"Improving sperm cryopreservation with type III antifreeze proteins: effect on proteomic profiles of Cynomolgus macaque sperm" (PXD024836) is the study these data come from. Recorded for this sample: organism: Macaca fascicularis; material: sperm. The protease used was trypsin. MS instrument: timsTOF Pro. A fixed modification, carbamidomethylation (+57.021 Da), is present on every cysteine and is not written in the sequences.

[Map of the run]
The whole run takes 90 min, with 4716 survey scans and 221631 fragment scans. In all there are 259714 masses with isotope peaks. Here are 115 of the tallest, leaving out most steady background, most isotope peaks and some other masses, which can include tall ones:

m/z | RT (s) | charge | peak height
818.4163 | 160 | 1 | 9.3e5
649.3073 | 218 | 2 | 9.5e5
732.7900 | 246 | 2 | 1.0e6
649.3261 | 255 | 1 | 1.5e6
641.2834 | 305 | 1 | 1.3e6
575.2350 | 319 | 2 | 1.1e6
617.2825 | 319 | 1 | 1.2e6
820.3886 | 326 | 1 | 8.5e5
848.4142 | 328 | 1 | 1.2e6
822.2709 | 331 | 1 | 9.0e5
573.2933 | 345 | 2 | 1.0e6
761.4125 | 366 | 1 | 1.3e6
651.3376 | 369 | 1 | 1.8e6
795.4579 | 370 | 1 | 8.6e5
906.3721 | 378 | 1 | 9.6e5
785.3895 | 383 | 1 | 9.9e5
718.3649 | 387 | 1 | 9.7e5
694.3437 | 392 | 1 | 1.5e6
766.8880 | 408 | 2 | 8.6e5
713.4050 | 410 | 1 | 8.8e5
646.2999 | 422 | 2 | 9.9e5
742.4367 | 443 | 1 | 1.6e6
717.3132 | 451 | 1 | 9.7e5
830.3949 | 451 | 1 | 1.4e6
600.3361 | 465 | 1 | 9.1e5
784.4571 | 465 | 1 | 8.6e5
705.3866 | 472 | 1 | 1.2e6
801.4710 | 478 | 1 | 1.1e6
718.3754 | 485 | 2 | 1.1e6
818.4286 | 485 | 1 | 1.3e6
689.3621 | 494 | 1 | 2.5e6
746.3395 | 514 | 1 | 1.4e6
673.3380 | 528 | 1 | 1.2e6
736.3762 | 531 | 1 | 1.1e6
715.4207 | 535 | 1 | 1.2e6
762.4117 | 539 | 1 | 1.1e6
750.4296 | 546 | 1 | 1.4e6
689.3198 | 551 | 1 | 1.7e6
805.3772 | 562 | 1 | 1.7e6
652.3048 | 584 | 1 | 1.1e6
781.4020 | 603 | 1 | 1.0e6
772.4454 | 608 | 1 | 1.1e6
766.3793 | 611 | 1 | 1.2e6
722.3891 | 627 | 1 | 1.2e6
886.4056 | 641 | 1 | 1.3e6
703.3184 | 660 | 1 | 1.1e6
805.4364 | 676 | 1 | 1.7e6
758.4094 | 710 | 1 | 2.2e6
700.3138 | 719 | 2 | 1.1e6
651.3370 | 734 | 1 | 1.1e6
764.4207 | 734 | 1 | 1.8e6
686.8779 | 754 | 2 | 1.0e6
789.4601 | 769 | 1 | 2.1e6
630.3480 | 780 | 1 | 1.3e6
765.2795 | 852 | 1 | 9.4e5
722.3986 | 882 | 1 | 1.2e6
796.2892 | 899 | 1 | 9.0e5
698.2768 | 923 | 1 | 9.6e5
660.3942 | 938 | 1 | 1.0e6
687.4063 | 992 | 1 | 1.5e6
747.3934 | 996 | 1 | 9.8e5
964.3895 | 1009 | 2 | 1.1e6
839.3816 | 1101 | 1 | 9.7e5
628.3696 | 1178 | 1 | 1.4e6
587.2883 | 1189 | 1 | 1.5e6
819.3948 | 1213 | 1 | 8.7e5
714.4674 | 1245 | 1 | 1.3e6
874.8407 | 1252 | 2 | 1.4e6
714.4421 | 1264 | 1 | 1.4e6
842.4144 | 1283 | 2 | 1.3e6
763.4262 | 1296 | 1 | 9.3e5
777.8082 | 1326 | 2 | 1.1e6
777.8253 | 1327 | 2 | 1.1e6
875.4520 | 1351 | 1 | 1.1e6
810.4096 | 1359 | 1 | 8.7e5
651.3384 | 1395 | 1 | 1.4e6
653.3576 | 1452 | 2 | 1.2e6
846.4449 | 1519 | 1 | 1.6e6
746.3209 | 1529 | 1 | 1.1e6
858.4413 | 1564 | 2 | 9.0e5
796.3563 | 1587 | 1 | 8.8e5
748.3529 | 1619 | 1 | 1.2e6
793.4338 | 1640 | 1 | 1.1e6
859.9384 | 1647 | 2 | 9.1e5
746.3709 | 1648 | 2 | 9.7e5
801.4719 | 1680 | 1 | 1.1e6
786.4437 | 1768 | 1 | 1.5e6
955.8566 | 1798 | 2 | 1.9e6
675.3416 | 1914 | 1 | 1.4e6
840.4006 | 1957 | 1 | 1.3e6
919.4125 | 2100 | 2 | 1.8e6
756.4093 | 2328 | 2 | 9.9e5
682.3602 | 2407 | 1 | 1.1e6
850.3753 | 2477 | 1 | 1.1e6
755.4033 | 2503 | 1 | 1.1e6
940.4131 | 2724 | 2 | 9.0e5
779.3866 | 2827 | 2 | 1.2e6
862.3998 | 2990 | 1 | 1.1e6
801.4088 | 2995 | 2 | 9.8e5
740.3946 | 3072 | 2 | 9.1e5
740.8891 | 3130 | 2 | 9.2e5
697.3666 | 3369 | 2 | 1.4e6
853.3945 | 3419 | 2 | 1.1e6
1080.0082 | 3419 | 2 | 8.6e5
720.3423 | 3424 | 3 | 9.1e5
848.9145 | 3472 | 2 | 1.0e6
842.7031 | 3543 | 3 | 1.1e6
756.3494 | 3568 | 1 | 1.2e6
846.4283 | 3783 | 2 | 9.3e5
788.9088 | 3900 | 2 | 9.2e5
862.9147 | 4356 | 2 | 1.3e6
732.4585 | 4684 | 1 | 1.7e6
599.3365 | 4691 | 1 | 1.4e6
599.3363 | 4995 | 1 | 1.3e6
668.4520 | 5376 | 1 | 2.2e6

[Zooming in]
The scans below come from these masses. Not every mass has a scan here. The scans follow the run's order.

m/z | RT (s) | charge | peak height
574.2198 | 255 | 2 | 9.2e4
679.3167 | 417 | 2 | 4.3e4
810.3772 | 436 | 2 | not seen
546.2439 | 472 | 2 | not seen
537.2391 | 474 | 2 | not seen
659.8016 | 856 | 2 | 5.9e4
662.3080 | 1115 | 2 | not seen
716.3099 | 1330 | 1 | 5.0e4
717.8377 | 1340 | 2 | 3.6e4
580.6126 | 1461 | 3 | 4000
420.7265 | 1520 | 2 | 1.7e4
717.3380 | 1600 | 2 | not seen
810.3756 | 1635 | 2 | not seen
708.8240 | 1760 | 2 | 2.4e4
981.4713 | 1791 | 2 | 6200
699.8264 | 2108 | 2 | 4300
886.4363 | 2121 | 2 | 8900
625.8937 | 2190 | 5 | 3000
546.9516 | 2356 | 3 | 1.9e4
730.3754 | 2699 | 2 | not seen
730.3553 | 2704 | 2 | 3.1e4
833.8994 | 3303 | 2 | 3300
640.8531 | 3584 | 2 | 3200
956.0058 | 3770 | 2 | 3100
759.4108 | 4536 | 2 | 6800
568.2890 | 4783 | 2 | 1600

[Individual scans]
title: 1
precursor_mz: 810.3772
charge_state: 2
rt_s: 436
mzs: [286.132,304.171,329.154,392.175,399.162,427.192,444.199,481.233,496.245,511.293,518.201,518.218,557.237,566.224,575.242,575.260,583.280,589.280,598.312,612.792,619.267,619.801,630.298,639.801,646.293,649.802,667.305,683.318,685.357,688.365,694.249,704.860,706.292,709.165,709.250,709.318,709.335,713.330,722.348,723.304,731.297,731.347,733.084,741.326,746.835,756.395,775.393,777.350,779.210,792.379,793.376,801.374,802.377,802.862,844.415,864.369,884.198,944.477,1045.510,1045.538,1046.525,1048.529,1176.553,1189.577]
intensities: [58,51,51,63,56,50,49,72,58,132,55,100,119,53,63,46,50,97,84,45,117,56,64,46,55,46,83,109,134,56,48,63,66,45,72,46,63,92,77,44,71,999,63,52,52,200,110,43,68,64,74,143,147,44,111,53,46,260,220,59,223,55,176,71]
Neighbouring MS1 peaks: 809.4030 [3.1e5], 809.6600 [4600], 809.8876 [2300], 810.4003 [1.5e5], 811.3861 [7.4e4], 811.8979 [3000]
Assignments: 511.293 is y4+, 685.357 is y6+ +SS, 756.395 is y7+ +A, 944.477 is y9+ +TS, 1045.538 is y10+ +T, 1176.553 is y11+ +M, 731.347 is y14++ +PST, 444.199 is b5+, 575.242 is b6+ +M, 777.350 is b8+ +TT, 864.369 is b9+ +S, 630.298 is y12-H2O++, 722.348 is y14-H2O++, 557.237 is b6-H2O+, 801.374 is precursor-H2O++, 619.267 is internal-PSTMTT
Candidate peptides:
1) GTPSTMTTSASSHLNK | 99%

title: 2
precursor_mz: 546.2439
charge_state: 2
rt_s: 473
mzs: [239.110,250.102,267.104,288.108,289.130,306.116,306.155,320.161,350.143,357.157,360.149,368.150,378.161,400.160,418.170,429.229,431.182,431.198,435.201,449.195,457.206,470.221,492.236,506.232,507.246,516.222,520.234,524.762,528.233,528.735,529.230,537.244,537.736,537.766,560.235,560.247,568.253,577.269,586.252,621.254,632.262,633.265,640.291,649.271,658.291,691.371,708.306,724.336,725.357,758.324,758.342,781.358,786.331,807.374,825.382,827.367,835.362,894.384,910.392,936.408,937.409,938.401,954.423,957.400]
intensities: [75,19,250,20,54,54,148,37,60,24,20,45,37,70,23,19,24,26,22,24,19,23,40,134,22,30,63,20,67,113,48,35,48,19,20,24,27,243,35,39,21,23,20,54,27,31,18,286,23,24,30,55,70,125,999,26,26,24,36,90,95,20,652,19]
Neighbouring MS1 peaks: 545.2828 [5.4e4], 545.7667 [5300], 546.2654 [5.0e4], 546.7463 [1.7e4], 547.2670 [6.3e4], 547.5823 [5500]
Assignments: 306.155 is y2+ +MR, 506.232 is y4+ +AE, 577.269 is y5+ +A, 724.336 is y6+ +F, 825.382 is y7+ +T, 954.423 is y8+ +E, 267.104 is b2+ +HE, 368.150 is b3+ +T, 586.252 is b5+ +FA, 786.331 is b7+ +AE, 289.130 is y2-NH3+, 418.170 is y3-NH3+, 560.247 is y5-NH3+, 807.374 is y7-H2O+, 936.408 is y8-H2O+, 350.143 is b3-H2O+, 239.110 is a2+, 758.342 is a7+, 360.149 is internal-ETF-H2O, 378.161 is internal-ETF, 449.195 is internal-ETFA, 937.409 is y8-H2O+ iso1
Candidate peptides:
1) HETFAAEMR | 99%

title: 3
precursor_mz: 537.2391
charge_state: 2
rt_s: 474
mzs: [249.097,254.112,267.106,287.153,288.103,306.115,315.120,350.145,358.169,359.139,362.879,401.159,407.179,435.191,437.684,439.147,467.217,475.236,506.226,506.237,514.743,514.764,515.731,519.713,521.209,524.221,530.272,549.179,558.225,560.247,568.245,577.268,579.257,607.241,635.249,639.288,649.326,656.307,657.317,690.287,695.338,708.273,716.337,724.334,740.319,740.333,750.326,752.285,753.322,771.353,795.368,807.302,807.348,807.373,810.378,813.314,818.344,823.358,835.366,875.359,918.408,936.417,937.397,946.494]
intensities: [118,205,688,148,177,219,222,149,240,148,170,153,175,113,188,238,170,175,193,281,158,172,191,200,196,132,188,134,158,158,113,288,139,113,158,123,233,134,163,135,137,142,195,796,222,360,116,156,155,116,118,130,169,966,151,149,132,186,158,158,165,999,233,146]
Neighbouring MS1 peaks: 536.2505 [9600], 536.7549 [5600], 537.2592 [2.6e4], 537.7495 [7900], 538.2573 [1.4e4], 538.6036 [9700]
Against scan 2, this peptide measures about 18.01 Da lighter. Shared peaks include that scan's b2+, y4+, y5+ and y6+. Moved by the same mass: scan 2's b3+ to 350.145, b5+ to 568.245, y7+ to 807.373, y8+ to 936.417.
Assignments: 435.191 is y3+ +EMR, 506.237 is y4+ +A, 577.268 is y5+ +A, 724.334 is y6+ +F, 807.373 is y7+ +T[Dehydrated], 936.417 is y8+ +E, 267.106 is b2+ +HE, 350.145 is b3+ +T[Dehydrated], 568.245 is b5+ +FA, 639.288 is b6+ +A, 560.247 is y5-NH3+, 918.408 is y8-H2O+, 249.097 is b2-H2O+, 750.326 is b7-H2O+
Candidate peptides:
1) HET[Dehydrated]FAAEMR | 90%

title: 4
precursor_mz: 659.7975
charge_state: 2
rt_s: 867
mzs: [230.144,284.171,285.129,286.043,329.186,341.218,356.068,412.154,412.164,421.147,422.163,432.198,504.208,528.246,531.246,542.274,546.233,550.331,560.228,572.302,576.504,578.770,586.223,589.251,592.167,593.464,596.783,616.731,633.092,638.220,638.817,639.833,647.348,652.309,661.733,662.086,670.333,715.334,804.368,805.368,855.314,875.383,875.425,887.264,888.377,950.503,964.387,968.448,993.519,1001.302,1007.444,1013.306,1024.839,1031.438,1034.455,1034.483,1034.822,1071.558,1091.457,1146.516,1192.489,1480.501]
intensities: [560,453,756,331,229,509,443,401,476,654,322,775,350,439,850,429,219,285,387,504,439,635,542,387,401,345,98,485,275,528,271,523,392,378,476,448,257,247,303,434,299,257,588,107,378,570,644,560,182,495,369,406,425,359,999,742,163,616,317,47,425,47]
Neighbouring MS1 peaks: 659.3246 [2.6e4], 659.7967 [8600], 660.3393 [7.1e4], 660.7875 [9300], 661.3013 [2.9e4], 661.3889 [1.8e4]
Assignments: 284.171 is y2+ +HK, 1034.483 is y9+, 285.129 is b2+ +FH, 432.198 is b3+ +F, 804.368 is b7+, 964.387 is b8+ +C
Candidate peptides:
1) FHFGDSLCAHK | 90%

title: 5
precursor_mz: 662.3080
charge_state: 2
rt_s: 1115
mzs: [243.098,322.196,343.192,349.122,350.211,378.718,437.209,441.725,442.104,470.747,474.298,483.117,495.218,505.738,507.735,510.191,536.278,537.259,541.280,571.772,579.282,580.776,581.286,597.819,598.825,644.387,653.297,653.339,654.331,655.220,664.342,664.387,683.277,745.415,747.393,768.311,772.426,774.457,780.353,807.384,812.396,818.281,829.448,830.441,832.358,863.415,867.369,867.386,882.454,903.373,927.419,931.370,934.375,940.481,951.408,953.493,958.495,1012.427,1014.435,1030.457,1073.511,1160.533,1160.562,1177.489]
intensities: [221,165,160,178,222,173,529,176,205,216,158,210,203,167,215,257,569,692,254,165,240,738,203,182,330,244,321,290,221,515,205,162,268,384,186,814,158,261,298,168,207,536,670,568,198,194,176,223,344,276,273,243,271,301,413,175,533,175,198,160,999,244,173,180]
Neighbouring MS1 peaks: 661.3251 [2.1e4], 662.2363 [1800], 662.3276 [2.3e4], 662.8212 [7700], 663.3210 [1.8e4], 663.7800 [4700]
Assignments: 322.196 is y5++, 772.426 is y6+ +E, 829.448 is y7+ +G, 958.495 is y8+ +E, 1073.511 is y9+ +D, 537.259 is y9++, 1160.562 is y10+ +S, 580.776 is y10++, 818.281 is b7+, 931.370 is b8+ +L, 1177.489 is b10+ +VF, 940.481 is y8-H2O+, 470.747 is y8-H2O++, 571.772 is y10-H2O++, 1012.427 is b9-H2O+, 903.373 is a8+, 653.297 is precursor-H2O++, 437.209 is internal-GEHL
Candidate peptides:
1) YSDEGEHLVFK | 99%

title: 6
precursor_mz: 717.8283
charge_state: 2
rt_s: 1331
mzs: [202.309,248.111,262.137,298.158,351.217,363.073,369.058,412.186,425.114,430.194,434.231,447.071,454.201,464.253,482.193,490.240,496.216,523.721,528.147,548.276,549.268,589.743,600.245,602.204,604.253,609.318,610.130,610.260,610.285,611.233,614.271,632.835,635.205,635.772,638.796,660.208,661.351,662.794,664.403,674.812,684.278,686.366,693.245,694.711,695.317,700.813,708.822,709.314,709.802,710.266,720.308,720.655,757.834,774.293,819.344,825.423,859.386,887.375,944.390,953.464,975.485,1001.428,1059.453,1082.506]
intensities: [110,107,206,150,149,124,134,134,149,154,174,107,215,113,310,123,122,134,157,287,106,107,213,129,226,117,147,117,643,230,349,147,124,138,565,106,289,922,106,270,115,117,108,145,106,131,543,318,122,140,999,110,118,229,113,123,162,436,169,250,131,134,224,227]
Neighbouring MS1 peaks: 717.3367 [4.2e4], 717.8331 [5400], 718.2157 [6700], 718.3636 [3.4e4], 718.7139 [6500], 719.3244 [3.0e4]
Assignments: 434.231 is y3+ +TWK, 548.276 is y4+ +N, 661.351 is y5+ +L, 953.464 is y7+ +EY, 1082.506 is y8+ +E, 610.285 is y9++ +H, 638.796 is y10++ +G, 482.193 is b5+, 611.233 is b6+ +E, 774.293 is b7+ +Y, 887.375 is b8+ +L, 1001.428 is b9+ +N, 635.772 is b11-H2O++, 454.201 is a5+, 859.386 is a8+, 708.822 is precursor-H2O++, 709.314 is precursor-NH3++
Candidate peptides:
1) SAGHEEYLNTWK | 99%

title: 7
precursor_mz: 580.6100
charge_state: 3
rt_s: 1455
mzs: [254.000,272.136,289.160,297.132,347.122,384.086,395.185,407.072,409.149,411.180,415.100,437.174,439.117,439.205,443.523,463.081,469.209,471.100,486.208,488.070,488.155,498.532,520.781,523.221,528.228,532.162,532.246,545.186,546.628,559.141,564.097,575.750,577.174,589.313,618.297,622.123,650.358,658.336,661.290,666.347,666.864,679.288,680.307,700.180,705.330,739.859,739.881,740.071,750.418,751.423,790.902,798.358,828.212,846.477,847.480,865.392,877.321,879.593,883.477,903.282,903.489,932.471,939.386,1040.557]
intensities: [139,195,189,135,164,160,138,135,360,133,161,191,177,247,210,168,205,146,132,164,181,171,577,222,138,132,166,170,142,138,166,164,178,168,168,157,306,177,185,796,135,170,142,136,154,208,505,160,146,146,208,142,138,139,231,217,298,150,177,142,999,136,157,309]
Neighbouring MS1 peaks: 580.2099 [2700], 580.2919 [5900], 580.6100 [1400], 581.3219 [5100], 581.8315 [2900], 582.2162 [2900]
Assignments: 650.358 is y5+, 846.477 is y7+ +PV, 1040.557 is y9+ +HG, 520.781 is y9++, 589.313 is y10++ +H, 666.347 is y12++ +PG, 739.881 is y13++ +F, 409.149 is b3+ +CTF, 439.205 is internal-FPGH
Candidate peptides:
1) CTFPGHHGPVYALQR | 99%

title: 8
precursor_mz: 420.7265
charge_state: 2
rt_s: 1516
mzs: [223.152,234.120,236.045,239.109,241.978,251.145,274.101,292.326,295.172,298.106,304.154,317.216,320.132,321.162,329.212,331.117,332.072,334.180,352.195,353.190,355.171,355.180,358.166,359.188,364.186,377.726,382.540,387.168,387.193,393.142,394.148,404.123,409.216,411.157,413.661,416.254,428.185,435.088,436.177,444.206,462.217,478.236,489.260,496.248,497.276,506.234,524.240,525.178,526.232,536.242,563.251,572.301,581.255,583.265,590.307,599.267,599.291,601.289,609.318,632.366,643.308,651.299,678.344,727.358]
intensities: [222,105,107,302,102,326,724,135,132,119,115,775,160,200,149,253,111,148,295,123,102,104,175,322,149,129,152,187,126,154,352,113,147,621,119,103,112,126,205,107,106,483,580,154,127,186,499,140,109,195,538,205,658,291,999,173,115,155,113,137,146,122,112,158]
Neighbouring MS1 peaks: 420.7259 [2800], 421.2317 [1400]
Assignments: 317.216 is y3+ +IGK, 489.260 is y5+ +GD, 590.307 is y6+ +T, 727.358 is y7+ +H, 364.186 is y7++, 251.145 is b2+ +LH, 352.195 is b3+ +T, 409.216 is b4+ +G, 524.240 is b5+ +D, 572.301 is y6-H2O+, 355.180 is y7-H2O++, 334.180 is b3-H2O+, 506.234 is b5-H2O+, 223.152 is a2+, 496.248 is a5+, 274.101 is internal-TGD, 411.157 is internal-HTGD
Candidate peptides:
1) LHTGDIGK | 98%

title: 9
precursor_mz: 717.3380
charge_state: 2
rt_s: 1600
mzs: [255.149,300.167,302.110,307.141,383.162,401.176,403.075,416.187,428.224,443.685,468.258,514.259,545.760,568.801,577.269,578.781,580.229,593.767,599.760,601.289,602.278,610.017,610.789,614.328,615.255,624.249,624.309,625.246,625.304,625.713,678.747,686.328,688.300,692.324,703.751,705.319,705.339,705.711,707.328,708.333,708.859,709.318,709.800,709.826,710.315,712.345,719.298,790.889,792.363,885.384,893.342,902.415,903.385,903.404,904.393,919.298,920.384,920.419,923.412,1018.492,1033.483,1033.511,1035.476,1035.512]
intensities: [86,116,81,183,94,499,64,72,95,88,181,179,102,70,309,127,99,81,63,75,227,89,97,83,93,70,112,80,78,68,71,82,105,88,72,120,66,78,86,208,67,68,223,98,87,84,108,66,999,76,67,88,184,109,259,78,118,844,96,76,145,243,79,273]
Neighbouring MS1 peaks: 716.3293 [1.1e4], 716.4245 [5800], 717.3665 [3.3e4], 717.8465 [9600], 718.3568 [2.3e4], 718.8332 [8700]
Assignments: 307.141 is y2+ +CK, 577.269 is y5+ +NGV, 705.339 is y6+ +Q, 792.363 is y7+ +S, 920.419 is y8+ +Q, 1033.511 is y9+ +L, 401.176 is b3+ +VDW, 514.259 is b4+ +L, 688.300 is y6-NH3+, 902.415 is y8-H2O+, 903.404 is y8-NH3+, 601.289 is y10-H2O++, 383.162 is b3-H2O+, 624.309 is b5-H2O+, 625.304 is b5-NH3+, 708.333 is precursor-H2O++, 300.167 is internal-WL, 302.110 is internal-DW, 428.224 is internal-WLQ
Candidate peptides:
1) VDWLQSQNGVCK | 99%

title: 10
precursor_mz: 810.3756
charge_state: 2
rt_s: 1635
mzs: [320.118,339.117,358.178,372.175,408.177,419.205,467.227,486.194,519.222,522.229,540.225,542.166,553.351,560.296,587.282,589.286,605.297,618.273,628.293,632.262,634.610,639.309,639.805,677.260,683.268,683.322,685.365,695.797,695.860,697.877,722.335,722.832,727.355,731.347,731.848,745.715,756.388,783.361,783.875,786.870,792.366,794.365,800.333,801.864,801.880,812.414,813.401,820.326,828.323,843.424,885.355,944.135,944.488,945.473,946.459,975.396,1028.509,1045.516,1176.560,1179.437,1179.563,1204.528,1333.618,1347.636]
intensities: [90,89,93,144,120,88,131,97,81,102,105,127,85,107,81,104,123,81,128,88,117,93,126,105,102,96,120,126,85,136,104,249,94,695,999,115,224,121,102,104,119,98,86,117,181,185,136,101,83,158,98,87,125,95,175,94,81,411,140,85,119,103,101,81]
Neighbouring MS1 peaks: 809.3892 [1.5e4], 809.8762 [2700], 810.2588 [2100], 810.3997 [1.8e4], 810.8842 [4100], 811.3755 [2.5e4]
The same precursor as scan 1, but 20 min later. Shared peaks include scan 1's y6+, y7+, y9+, y10+, y11+ and y14++.
Assignments: 685.365 is y6+, 756.388 is y7+ +A, 843.424 is y8+ +S, 944.488 is y9+ +T, 1045.516 is y10+ +T, 1176.560 is y11+ +M, 639.309 is y12++ +T, 731.347 is y14++ +PS, 1028.509 is y10-NH3+, 1347.636 is y13-NH3+, 722.335 is y14-H2O++, 722.832 is y14-NH3++, 801.880 is precursor-NH3++, 639.805 is y12++ iso1, 731.848 is y14++ iso1
Candidate peptides:
1) GTPSTMTTSASSHLNK | 99%

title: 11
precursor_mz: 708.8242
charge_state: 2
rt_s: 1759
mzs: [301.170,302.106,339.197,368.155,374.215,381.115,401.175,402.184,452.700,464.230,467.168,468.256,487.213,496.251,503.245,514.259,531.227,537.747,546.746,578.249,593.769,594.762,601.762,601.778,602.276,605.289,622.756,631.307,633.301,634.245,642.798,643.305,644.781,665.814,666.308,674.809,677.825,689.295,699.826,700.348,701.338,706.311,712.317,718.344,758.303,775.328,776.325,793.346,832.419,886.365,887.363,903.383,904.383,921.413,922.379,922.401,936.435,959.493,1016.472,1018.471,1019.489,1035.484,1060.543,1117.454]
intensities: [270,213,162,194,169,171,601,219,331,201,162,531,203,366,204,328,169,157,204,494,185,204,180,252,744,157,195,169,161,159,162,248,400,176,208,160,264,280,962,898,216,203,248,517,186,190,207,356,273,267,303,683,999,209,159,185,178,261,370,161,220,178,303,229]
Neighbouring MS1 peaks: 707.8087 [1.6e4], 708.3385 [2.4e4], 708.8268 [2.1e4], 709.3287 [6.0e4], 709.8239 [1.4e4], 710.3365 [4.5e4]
Assignments: 775.328 is y7+, 903.383 is y8+ +Q, 1016.472 is y9+ +L, 601.778 is y10++ +W, 401.175 is b3+ +VDW, 514.259 is b4+ +L, 758.303 is y7-NH3+, 886.365 is y8-NH3+, 496.251 is b4-H2O+, 712.317 is b6-NH3+, 699.826 is precursor-H2O++, 887.363 is y8-NH3+ iso1
Candidate peptides:
1) VDWLQSQN[Ammonia-loss]GVCK | 20%
2) VDWLQSQ[Ammonia-loss]NGVCK | 15%
3) something unlisted | 65%
Localization is not certain.

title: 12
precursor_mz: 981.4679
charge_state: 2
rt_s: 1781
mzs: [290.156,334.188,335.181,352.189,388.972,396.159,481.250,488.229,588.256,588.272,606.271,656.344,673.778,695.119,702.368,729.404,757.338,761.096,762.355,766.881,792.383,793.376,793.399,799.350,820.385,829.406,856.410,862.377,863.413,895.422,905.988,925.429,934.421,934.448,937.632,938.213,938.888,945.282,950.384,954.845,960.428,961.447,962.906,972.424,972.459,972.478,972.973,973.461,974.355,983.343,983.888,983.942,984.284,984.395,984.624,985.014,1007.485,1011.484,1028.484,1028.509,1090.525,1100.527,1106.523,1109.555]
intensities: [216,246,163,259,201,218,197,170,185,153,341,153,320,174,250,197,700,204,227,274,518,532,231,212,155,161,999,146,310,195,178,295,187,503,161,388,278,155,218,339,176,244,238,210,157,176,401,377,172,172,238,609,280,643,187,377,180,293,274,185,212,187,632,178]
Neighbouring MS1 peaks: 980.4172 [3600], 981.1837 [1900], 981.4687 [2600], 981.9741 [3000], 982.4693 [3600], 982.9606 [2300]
Assignments: 792.383 is y7+, 863.413 is y8+ +A, 934.448 is y9+ +A, 1106.523 is y11+ +TA, 352.189 is b3+ +LHT, 757.338 is b6+ +FEE, 856.410 is b7+ +V, 1028.509 is b9+ +TA, 334.188 is b3-H2O+, 481.250 is b4-H2O+, 972.478 is precursor-H2O++, 972.973 is precursor-NH3++
Candidate peptides:
1) LHTFEEVTAAASNSETVR | 90%

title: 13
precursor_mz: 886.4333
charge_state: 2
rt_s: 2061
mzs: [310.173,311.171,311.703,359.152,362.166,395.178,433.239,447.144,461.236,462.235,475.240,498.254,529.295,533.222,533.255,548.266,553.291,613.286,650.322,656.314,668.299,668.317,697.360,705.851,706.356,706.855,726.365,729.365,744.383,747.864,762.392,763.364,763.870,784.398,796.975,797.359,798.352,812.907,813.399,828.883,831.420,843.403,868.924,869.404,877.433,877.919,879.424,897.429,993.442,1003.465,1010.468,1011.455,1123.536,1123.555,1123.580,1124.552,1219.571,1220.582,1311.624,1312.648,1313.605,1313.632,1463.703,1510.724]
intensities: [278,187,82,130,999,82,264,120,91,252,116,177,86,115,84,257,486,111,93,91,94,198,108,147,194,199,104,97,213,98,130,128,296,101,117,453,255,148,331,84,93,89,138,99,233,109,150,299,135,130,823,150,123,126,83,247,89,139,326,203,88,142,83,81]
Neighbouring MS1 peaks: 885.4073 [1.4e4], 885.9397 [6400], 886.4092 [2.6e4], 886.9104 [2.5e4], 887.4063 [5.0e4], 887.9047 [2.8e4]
Assignments: 310.173 is y2+ +YK, 553.291 is y4+ +KD, 668.317 is y5+ +D, 797.359 is y6+ +E, 1010.468 is y8+ +NV, 1123.555 is y9+ +L, 1311.624 is y11+ +ST, 656.314 is y11++, 705.851 is y12++ +V, 763.364 is y13++ +D, 812.907 is y14++ +V, 362.166 is b3+ +FVD, 461.236 is b4+ +V, 548.266 is b5+ +S, 762.392 is b7+ +TL, 1219.571 is b11+, 993.442 is y8-NH3+, 744.383 is b7-H2O+, 433.239 is a4+, 877.433 is precursor-H2O++, 877.919 is precursor-NH3++, 359.152 is internal-DKD, 706.356 is y12++ iso1, 706.855 is y12++ iso2
Candidate peptides:
1) FVDVSTLNVEDKDYK | 99%

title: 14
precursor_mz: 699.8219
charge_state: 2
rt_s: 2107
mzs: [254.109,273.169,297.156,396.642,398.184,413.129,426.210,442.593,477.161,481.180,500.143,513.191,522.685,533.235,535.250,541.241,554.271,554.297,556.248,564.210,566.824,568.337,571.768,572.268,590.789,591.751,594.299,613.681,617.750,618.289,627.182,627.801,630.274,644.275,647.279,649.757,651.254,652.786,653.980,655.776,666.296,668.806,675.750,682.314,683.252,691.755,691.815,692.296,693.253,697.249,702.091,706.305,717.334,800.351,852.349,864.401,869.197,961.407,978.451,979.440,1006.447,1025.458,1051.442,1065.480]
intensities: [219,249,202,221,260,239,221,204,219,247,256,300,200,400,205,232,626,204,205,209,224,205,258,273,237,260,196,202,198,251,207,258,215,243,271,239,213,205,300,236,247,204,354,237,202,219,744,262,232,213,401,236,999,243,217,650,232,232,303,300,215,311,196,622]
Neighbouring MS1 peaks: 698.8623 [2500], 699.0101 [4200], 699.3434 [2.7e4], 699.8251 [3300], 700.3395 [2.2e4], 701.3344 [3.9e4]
Assignments: 426.210 is y3+ +NHR, 554.271 is y4+ +Q, 717.334 is y5+ +Y, 864.401 is y6+ +F, 978.451 is y7+ +N, 1065.480 is y8+ +S, 533.235 is y8++, 618.289 is y10++ +GL, 535.250 is b5+, 682.314 is b6+ +F, 961.407 is y7-NH3+
Candidate peptides:
1) YGLSNFYQNHR | 99%

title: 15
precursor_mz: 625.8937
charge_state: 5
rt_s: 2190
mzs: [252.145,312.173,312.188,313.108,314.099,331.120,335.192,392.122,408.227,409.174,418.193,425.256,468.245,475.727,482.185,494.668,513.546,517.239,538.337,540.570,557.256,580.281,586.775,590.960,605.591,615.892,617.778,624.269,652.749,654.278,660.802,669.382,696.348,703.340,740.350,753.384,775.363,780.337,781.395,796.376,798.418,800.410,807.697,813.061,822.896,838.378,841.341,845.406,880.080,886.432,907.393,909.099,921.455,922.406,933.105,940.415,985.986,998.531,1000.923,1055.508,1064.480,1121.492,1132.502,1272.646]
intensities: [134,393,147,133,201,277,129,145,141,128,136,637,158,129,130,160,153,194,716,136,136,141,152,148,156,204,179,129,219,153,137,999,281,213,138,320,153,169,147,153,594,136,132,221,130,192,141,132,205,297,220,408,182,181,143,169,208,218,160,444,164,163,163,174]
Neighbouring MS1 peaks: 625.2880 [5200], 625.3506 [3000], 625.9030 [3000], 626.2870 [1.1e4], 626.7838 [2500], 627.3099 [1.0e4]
Assignments: 312.173 is y2+ +HR, 425.256 is y3+ +L, 538.337 is y4+ +L, 669.382 is y5+ +M, 335.192 is y5++, 798.418 is y6+ +E, 998.531 is y8+ +SL, 753.384 is y12++, 590.960 is y15+++ +AGH, 921.455 is y16++ +A, 985.986 is y17++ +E, 703.340 is y18+++ +H, 331.120 is b3+ +SQD, 408.227 is y3-NH3+, 781.395 is y6-NH3+, 696.348 is y11-NH3++, 313.108 is b3-H2O+, 314.099 is b3-NH3+
Candidate peptides:
1) SQDASSNLSQHEAAGHPHSWSLEMLLHR | 90%

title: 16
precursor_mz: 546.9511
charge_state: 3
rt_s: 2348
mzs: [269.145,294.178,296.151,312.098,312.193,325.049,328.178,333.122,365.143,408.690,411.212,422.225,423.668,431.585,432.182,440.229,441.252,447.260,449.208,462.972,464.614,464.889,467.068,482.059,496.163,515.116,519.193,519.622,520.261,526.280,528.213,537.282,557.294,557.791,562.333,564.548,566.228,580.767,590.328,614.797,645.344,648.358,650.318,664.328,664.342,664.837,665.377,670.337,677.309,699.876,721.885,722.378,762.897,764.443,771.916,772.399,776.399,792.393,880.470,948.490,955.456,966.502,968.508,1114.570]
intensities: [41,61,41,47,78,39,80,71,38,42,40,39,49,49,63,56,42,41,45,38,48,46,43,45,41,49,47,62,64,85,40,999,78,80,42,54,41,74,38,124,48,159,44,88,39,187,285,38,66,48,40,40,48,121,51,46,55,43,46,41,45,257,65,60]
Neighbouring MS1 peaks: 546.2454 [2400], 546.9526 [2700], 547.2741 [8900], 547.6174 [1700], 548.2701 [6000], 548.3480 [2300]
Assignments: 762.897 is y13++, 664.342 is b12++, 520.261 is y4-H2O+, 411.212 is y7-H2O++, 328.178 is b6-NH3++
Candidate peptides:
1) NLKTSQQTTVPEHR | 40%
2) SFFQVSSLFRHQR | 5%
3) something unlisted | 55%
More than one sequence is compatible with the scan.

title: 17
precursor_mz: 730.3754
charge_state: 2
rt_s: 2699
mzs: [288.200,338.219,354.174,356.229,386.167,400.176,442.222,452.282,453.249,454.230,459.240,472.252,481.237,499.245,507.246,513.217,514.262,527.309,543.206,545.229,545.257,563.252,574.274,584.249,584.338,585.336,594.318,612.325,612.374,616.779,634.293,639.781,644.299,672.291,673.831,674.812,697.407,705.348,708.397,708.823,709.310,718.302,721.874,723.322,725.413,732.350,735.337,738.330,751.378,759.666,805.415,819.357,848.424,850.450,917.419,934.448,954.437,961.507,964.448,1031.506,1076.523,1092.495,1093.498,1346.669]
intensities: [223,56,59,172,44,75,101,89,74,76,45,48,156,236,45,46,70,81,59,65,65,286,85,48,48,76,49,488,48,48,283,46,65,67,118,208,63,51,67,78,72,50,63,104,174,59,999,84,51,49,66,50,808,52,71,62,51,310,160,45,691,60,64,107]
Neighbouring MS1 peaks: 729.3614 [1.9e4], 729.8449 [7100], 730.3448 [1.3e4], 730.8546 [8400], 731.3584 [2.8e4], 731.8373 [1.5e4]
Assignments: 288.200 is y2+ +IR, 563.252 is y4+ +CD, 634.293 is y5+ +A, 735.337 is y6+ +T, 848.424 is y7+ +I, 961.507 is y8+ +L, 1076.523 is y9+ +D, 1346.669 is y13+, 673.831 is y13++, 499.245 is b6+, 612.325 is b7+ +L, 725.413 is b8+ +I, 718.302 is y6-NH3+, 472.252 is y8-H2O++, 481.237 is b6-H2O+, 594.318 is b7-H2O+, 721.874 is precursor-NH3++
Candidate peptides:
1) IGGGVDLITACDIR | 99%

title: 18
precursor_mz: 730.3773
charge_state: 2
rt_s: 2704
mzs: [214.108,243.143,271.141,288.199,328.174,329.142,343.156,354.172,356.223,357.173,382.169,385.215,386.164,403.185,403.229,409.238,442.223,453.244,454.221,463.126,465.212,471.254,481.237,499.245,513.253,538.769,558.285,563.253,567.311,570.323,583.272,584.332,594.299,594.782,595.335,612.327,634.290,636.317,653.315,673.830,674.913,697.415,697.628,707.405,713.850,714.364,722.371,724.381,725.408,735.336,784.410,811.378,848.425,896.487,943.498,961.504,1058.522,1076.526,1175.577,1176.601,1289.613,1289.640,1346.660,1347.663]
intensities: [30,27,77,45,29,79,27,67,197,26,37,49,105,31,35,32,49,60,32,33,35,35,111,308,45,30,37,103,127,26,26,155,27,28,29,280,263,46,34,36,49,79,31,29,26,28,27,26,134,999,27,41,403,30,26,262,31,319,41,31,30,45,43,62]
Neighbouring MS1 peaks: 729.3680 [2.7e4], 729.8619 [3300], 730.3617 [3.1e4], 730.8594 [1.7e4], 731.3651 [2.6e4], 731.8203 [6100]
The same precursor as scan 17 and at about the same time. Recurring here: that scan's y4+, y5+, y6+, y7+, y8+, y9+, y13+ and y13++.
Assignments: 288.199 is y2+ +IR, 403.229 is y3+ +D, 563.253 is y4+ +C, 634.290 is y5+ +A, 735.336 is y6+ +T, 848.425 is y7+ +I, 961.504 is y8+ +L, 1076.526 is y9+ +D, 538.769 is y9++, 1175.577 is y10+ +V, 1289.640 is y12+ +GG, 1346.660 is y13+ +G, 673.830 is y13++, 499.245 is b6+, 612.327 is b7+ +L, 725.408 is b8+ +I, 385.215 is y3-H2O+, 943.498 is y8-H2O+, 1058.522 is y9-H2O+, 636.317 is y12-H2O++, 481.237 is b6-H2O+, 707.405 is b8-H2O+, 471.254 is a6+, 584.332 is a7+, 697.415 is a8+, 329.142 is internal-GGVD, 1347.663 is y13+ iso1
Candidate peptides:
1) IGGGVDLITACDIR | 99%

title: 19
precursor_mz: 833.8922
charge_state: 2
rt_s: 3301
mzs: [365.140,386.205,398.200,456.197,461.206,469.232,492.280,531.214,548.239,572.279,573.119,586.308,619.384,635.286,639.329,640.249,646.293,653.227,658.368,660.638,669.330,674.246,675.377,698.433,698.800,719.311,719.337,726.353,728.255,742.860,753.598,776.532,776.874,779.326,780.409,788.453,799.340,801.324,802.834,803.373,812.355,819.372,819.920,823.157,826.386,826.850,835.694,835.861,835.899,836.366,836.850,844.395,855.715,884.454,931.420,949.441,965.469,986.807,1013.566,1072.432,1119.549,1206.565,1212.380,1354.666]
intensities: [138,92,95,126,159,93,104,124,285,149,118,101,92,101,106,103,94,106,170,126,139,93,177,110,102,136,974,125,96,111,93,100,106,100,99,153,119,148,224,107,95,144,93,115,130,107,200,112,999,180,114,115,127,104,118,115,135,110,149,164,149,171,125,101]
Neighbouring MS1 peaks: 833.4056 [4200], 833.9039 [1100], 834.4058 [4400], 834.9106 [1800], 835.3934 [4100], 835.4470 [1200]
Assignments: 386.205 is y3+ +RPN, 572.279 is y5+ +EG, 719.337 is y6+ +F, 1119.549 is y9+ +TWI, 776.874 is y13++, 461.206 is b4+, 548.239 is b5+ +S, 531.214 is b5-NH3+, 931.420 is b8-NH3+, 1206.565 is b10-H2O+
Candidate peptides:
1) NAQFSTWIFEGRPN | 80%
2) something unlisted | 20%

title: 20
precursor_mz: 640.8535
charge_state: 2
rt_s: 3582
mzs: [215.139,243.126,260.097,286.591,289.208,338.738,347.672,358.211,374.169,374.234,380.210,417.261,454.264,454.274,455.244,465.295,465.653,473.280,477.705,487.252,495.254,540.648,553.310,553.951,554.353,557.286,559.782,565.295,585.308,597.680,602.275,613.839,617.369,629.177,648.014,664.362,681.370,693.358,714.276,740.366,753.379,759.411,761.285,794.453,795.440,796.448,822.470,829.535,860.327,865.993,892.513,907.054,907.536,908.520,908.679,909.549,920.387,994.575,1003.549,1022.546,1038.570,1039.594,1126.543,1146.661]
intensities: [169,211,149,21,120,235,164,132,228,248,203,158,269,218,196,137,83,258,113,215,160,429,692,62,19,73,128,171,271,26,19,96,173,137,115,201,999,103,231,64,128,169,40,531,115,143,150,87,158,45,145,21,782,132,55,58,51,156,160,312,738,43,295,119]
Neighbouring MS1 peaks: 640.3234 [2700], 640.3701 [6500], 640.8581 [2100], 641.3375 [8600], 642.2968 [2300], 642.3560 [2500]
Assignments: 553.310 is y4+, 681.370 is y5+ +Q, 794.453 is y6+ +L, 907.536 is y7+ +L, 454.274 is y7++, 1038.570 is y8+ +M, 374.169 is b3+ +LEM, 487.252 is b4+ +L, 215.139 is a2+, 358.211 is internal-MLL
Candidate peptides:
1) LEMLLQHQIR | 99%

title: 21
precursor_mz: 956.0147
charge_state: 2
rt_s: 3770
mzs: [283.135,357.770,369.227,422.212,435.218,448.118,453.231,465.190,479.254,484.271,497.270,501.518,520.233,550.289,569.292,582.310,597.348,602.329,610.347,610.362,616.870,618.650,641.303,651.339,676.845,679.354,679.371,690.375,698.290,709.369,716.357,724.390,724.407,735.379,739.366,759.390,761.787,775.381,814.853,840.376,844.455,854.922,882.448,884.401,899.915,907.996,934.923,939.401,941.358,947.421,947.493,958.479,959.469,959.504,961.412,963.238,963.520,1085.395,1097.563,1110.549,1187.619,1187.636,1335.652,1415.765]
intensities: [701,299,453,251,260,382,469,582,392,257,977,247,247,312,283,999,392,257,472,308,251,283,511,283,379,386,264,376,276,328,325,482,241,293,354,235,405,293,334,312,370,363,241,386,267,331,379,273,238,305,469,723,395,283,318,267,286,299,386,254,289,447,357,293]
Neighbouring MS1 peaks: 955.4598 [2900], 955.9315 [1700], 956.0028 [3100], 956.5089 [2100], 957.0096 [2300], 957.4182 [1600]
Assignments: 550.289 is y4+, 651.339 is y5+ +T, 1187.636 is y10+, 283.135 is b3+ +PAN, 497.270 is b5+ +TL, 610.362 is b6+ +I, 724.407 is b7+ +N, 735.379 is y6-NH3+, 479.254 is b5-H2O+, 947.493 is precursor-NH3++
Candidate peptides:
1) PANTLINPQPITTFQQK | 75%
2) something unlisted | 25%

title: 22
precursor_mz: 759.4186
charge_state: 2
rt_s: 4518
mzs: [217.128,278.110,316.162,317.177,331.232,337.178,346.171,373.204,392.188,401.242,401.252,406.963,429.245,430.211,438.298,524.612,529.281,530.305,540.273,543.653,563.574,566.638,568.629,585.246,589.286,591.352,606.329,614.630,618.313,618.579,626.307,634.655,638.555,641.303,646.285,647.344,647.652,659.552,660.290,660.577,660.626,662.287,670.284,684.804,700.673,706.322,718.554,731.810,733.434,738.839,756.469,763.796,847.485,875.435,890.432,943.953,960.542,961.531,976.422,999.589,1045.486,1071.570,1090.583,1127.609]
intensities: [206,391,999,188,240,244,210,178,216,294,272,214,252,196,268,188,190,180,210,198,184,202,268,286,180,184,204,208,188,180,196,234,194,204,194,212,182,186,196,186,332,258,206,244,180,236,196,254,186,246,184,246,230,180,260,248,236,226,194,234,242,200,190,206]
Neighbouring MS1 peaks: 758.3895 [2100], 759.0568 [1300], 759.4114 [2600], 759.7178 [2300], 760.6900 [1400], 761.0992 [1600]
Assignments: 331.232 is y3+ +LAK, 733.434 is y7+, 960.542 is y9+ +QV, 316.162 is b3+ +PFA, 429.245 is b4+ +I, 1071.570 is y10-H2O+, 540.273 is b5-H2O+, 217.128 is a2+, 401.252 is a4+
Candidate peptides:
1) PFAIEQVTGMLLAK | 40%
2) something unlisted | 60%

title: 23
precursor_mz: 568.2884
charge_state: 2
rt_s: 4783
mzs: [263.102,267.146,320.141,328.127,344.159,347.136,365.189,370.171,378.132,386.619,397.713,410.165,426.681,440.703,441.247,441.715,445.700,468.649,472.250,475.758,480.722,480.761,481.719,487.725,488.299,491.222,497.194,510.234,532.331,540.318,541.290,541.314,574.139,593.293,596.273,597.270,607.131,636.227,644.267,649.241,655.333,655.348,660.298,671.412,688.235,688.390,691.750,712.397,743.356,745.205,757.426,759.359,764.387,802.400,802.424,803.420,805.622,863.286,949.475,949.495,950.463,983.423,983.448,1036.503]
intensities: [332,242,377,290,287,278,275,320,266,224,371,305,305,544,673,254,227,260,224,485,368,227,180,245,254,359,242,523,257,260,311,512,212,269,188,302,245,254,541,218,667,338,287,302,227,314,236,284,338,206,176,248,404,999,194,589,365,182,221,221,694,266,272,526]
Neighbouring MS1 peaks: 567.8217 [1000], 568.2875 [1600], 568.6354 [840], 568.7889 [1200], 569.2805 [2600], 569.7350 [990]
Assignments: 441.247 is y3+ +FFK, 540.318 is y4+ +V, 655.348 is y5+ +D, 802.424 is y6+ +F, 949.475 is y7+ +F, 1036.503 is y8+ +S, 596.273 is b5+
Candidate peptides:
1) VSFFDVFFK | 90%

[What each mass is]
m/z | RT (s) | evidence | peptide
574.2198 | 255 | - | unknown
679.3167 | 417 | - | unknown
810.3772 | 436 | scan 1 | GTPSTMTTSASSHLNK
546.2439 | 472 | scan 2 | HETFAAEMR
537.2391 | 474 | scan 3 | HET[Dehydrated]FAAEMR
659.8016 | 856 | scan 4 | FHFGDSLCAHK
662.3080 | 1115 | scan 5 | YSDEGEHLVFK
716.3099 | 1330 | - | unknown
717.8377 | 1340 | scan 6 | SAGHEEYLNTWK
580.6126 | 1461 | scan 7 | CTFPGHHGPVYALQR
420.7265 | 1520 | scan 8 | LHTGDIGK
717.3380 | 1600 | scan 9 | VDWLQSQNGVCK
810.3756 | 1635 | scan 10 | GTPSTMTTSASSHLNK
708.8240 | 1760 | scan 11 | VDWLQSQN[Ammonia-loss]GVCK (only a guess)
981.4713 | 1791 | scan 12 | LHTFEEVTAAASNSETVR
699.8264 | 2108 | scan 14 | YGLSNFYQNHR
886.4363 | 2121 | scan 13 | FVDVSTLNVEDKDYK
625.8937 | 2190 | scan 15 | SQDASSNLSQHEAAGHPHSWSLEMLLHR
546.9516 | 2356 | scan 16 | NLKTSQQTTVPEHR (only a guess)
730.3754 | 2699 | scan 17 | IGGGVDLITACDIR
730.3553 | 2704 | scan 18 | IGGGVDLITACDIR
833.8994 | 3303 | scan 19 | NAQFSTWIFEGRPN (uncertain)
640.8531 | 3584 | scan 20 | LEMLLQHQIR
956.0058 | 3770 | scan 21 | PANTLINPQPITTFQQK (uncertain)
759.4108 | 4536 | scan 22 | PFAIEQVTGMLLAK (only a guess)
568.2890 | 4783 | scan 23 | VSFFDVFFK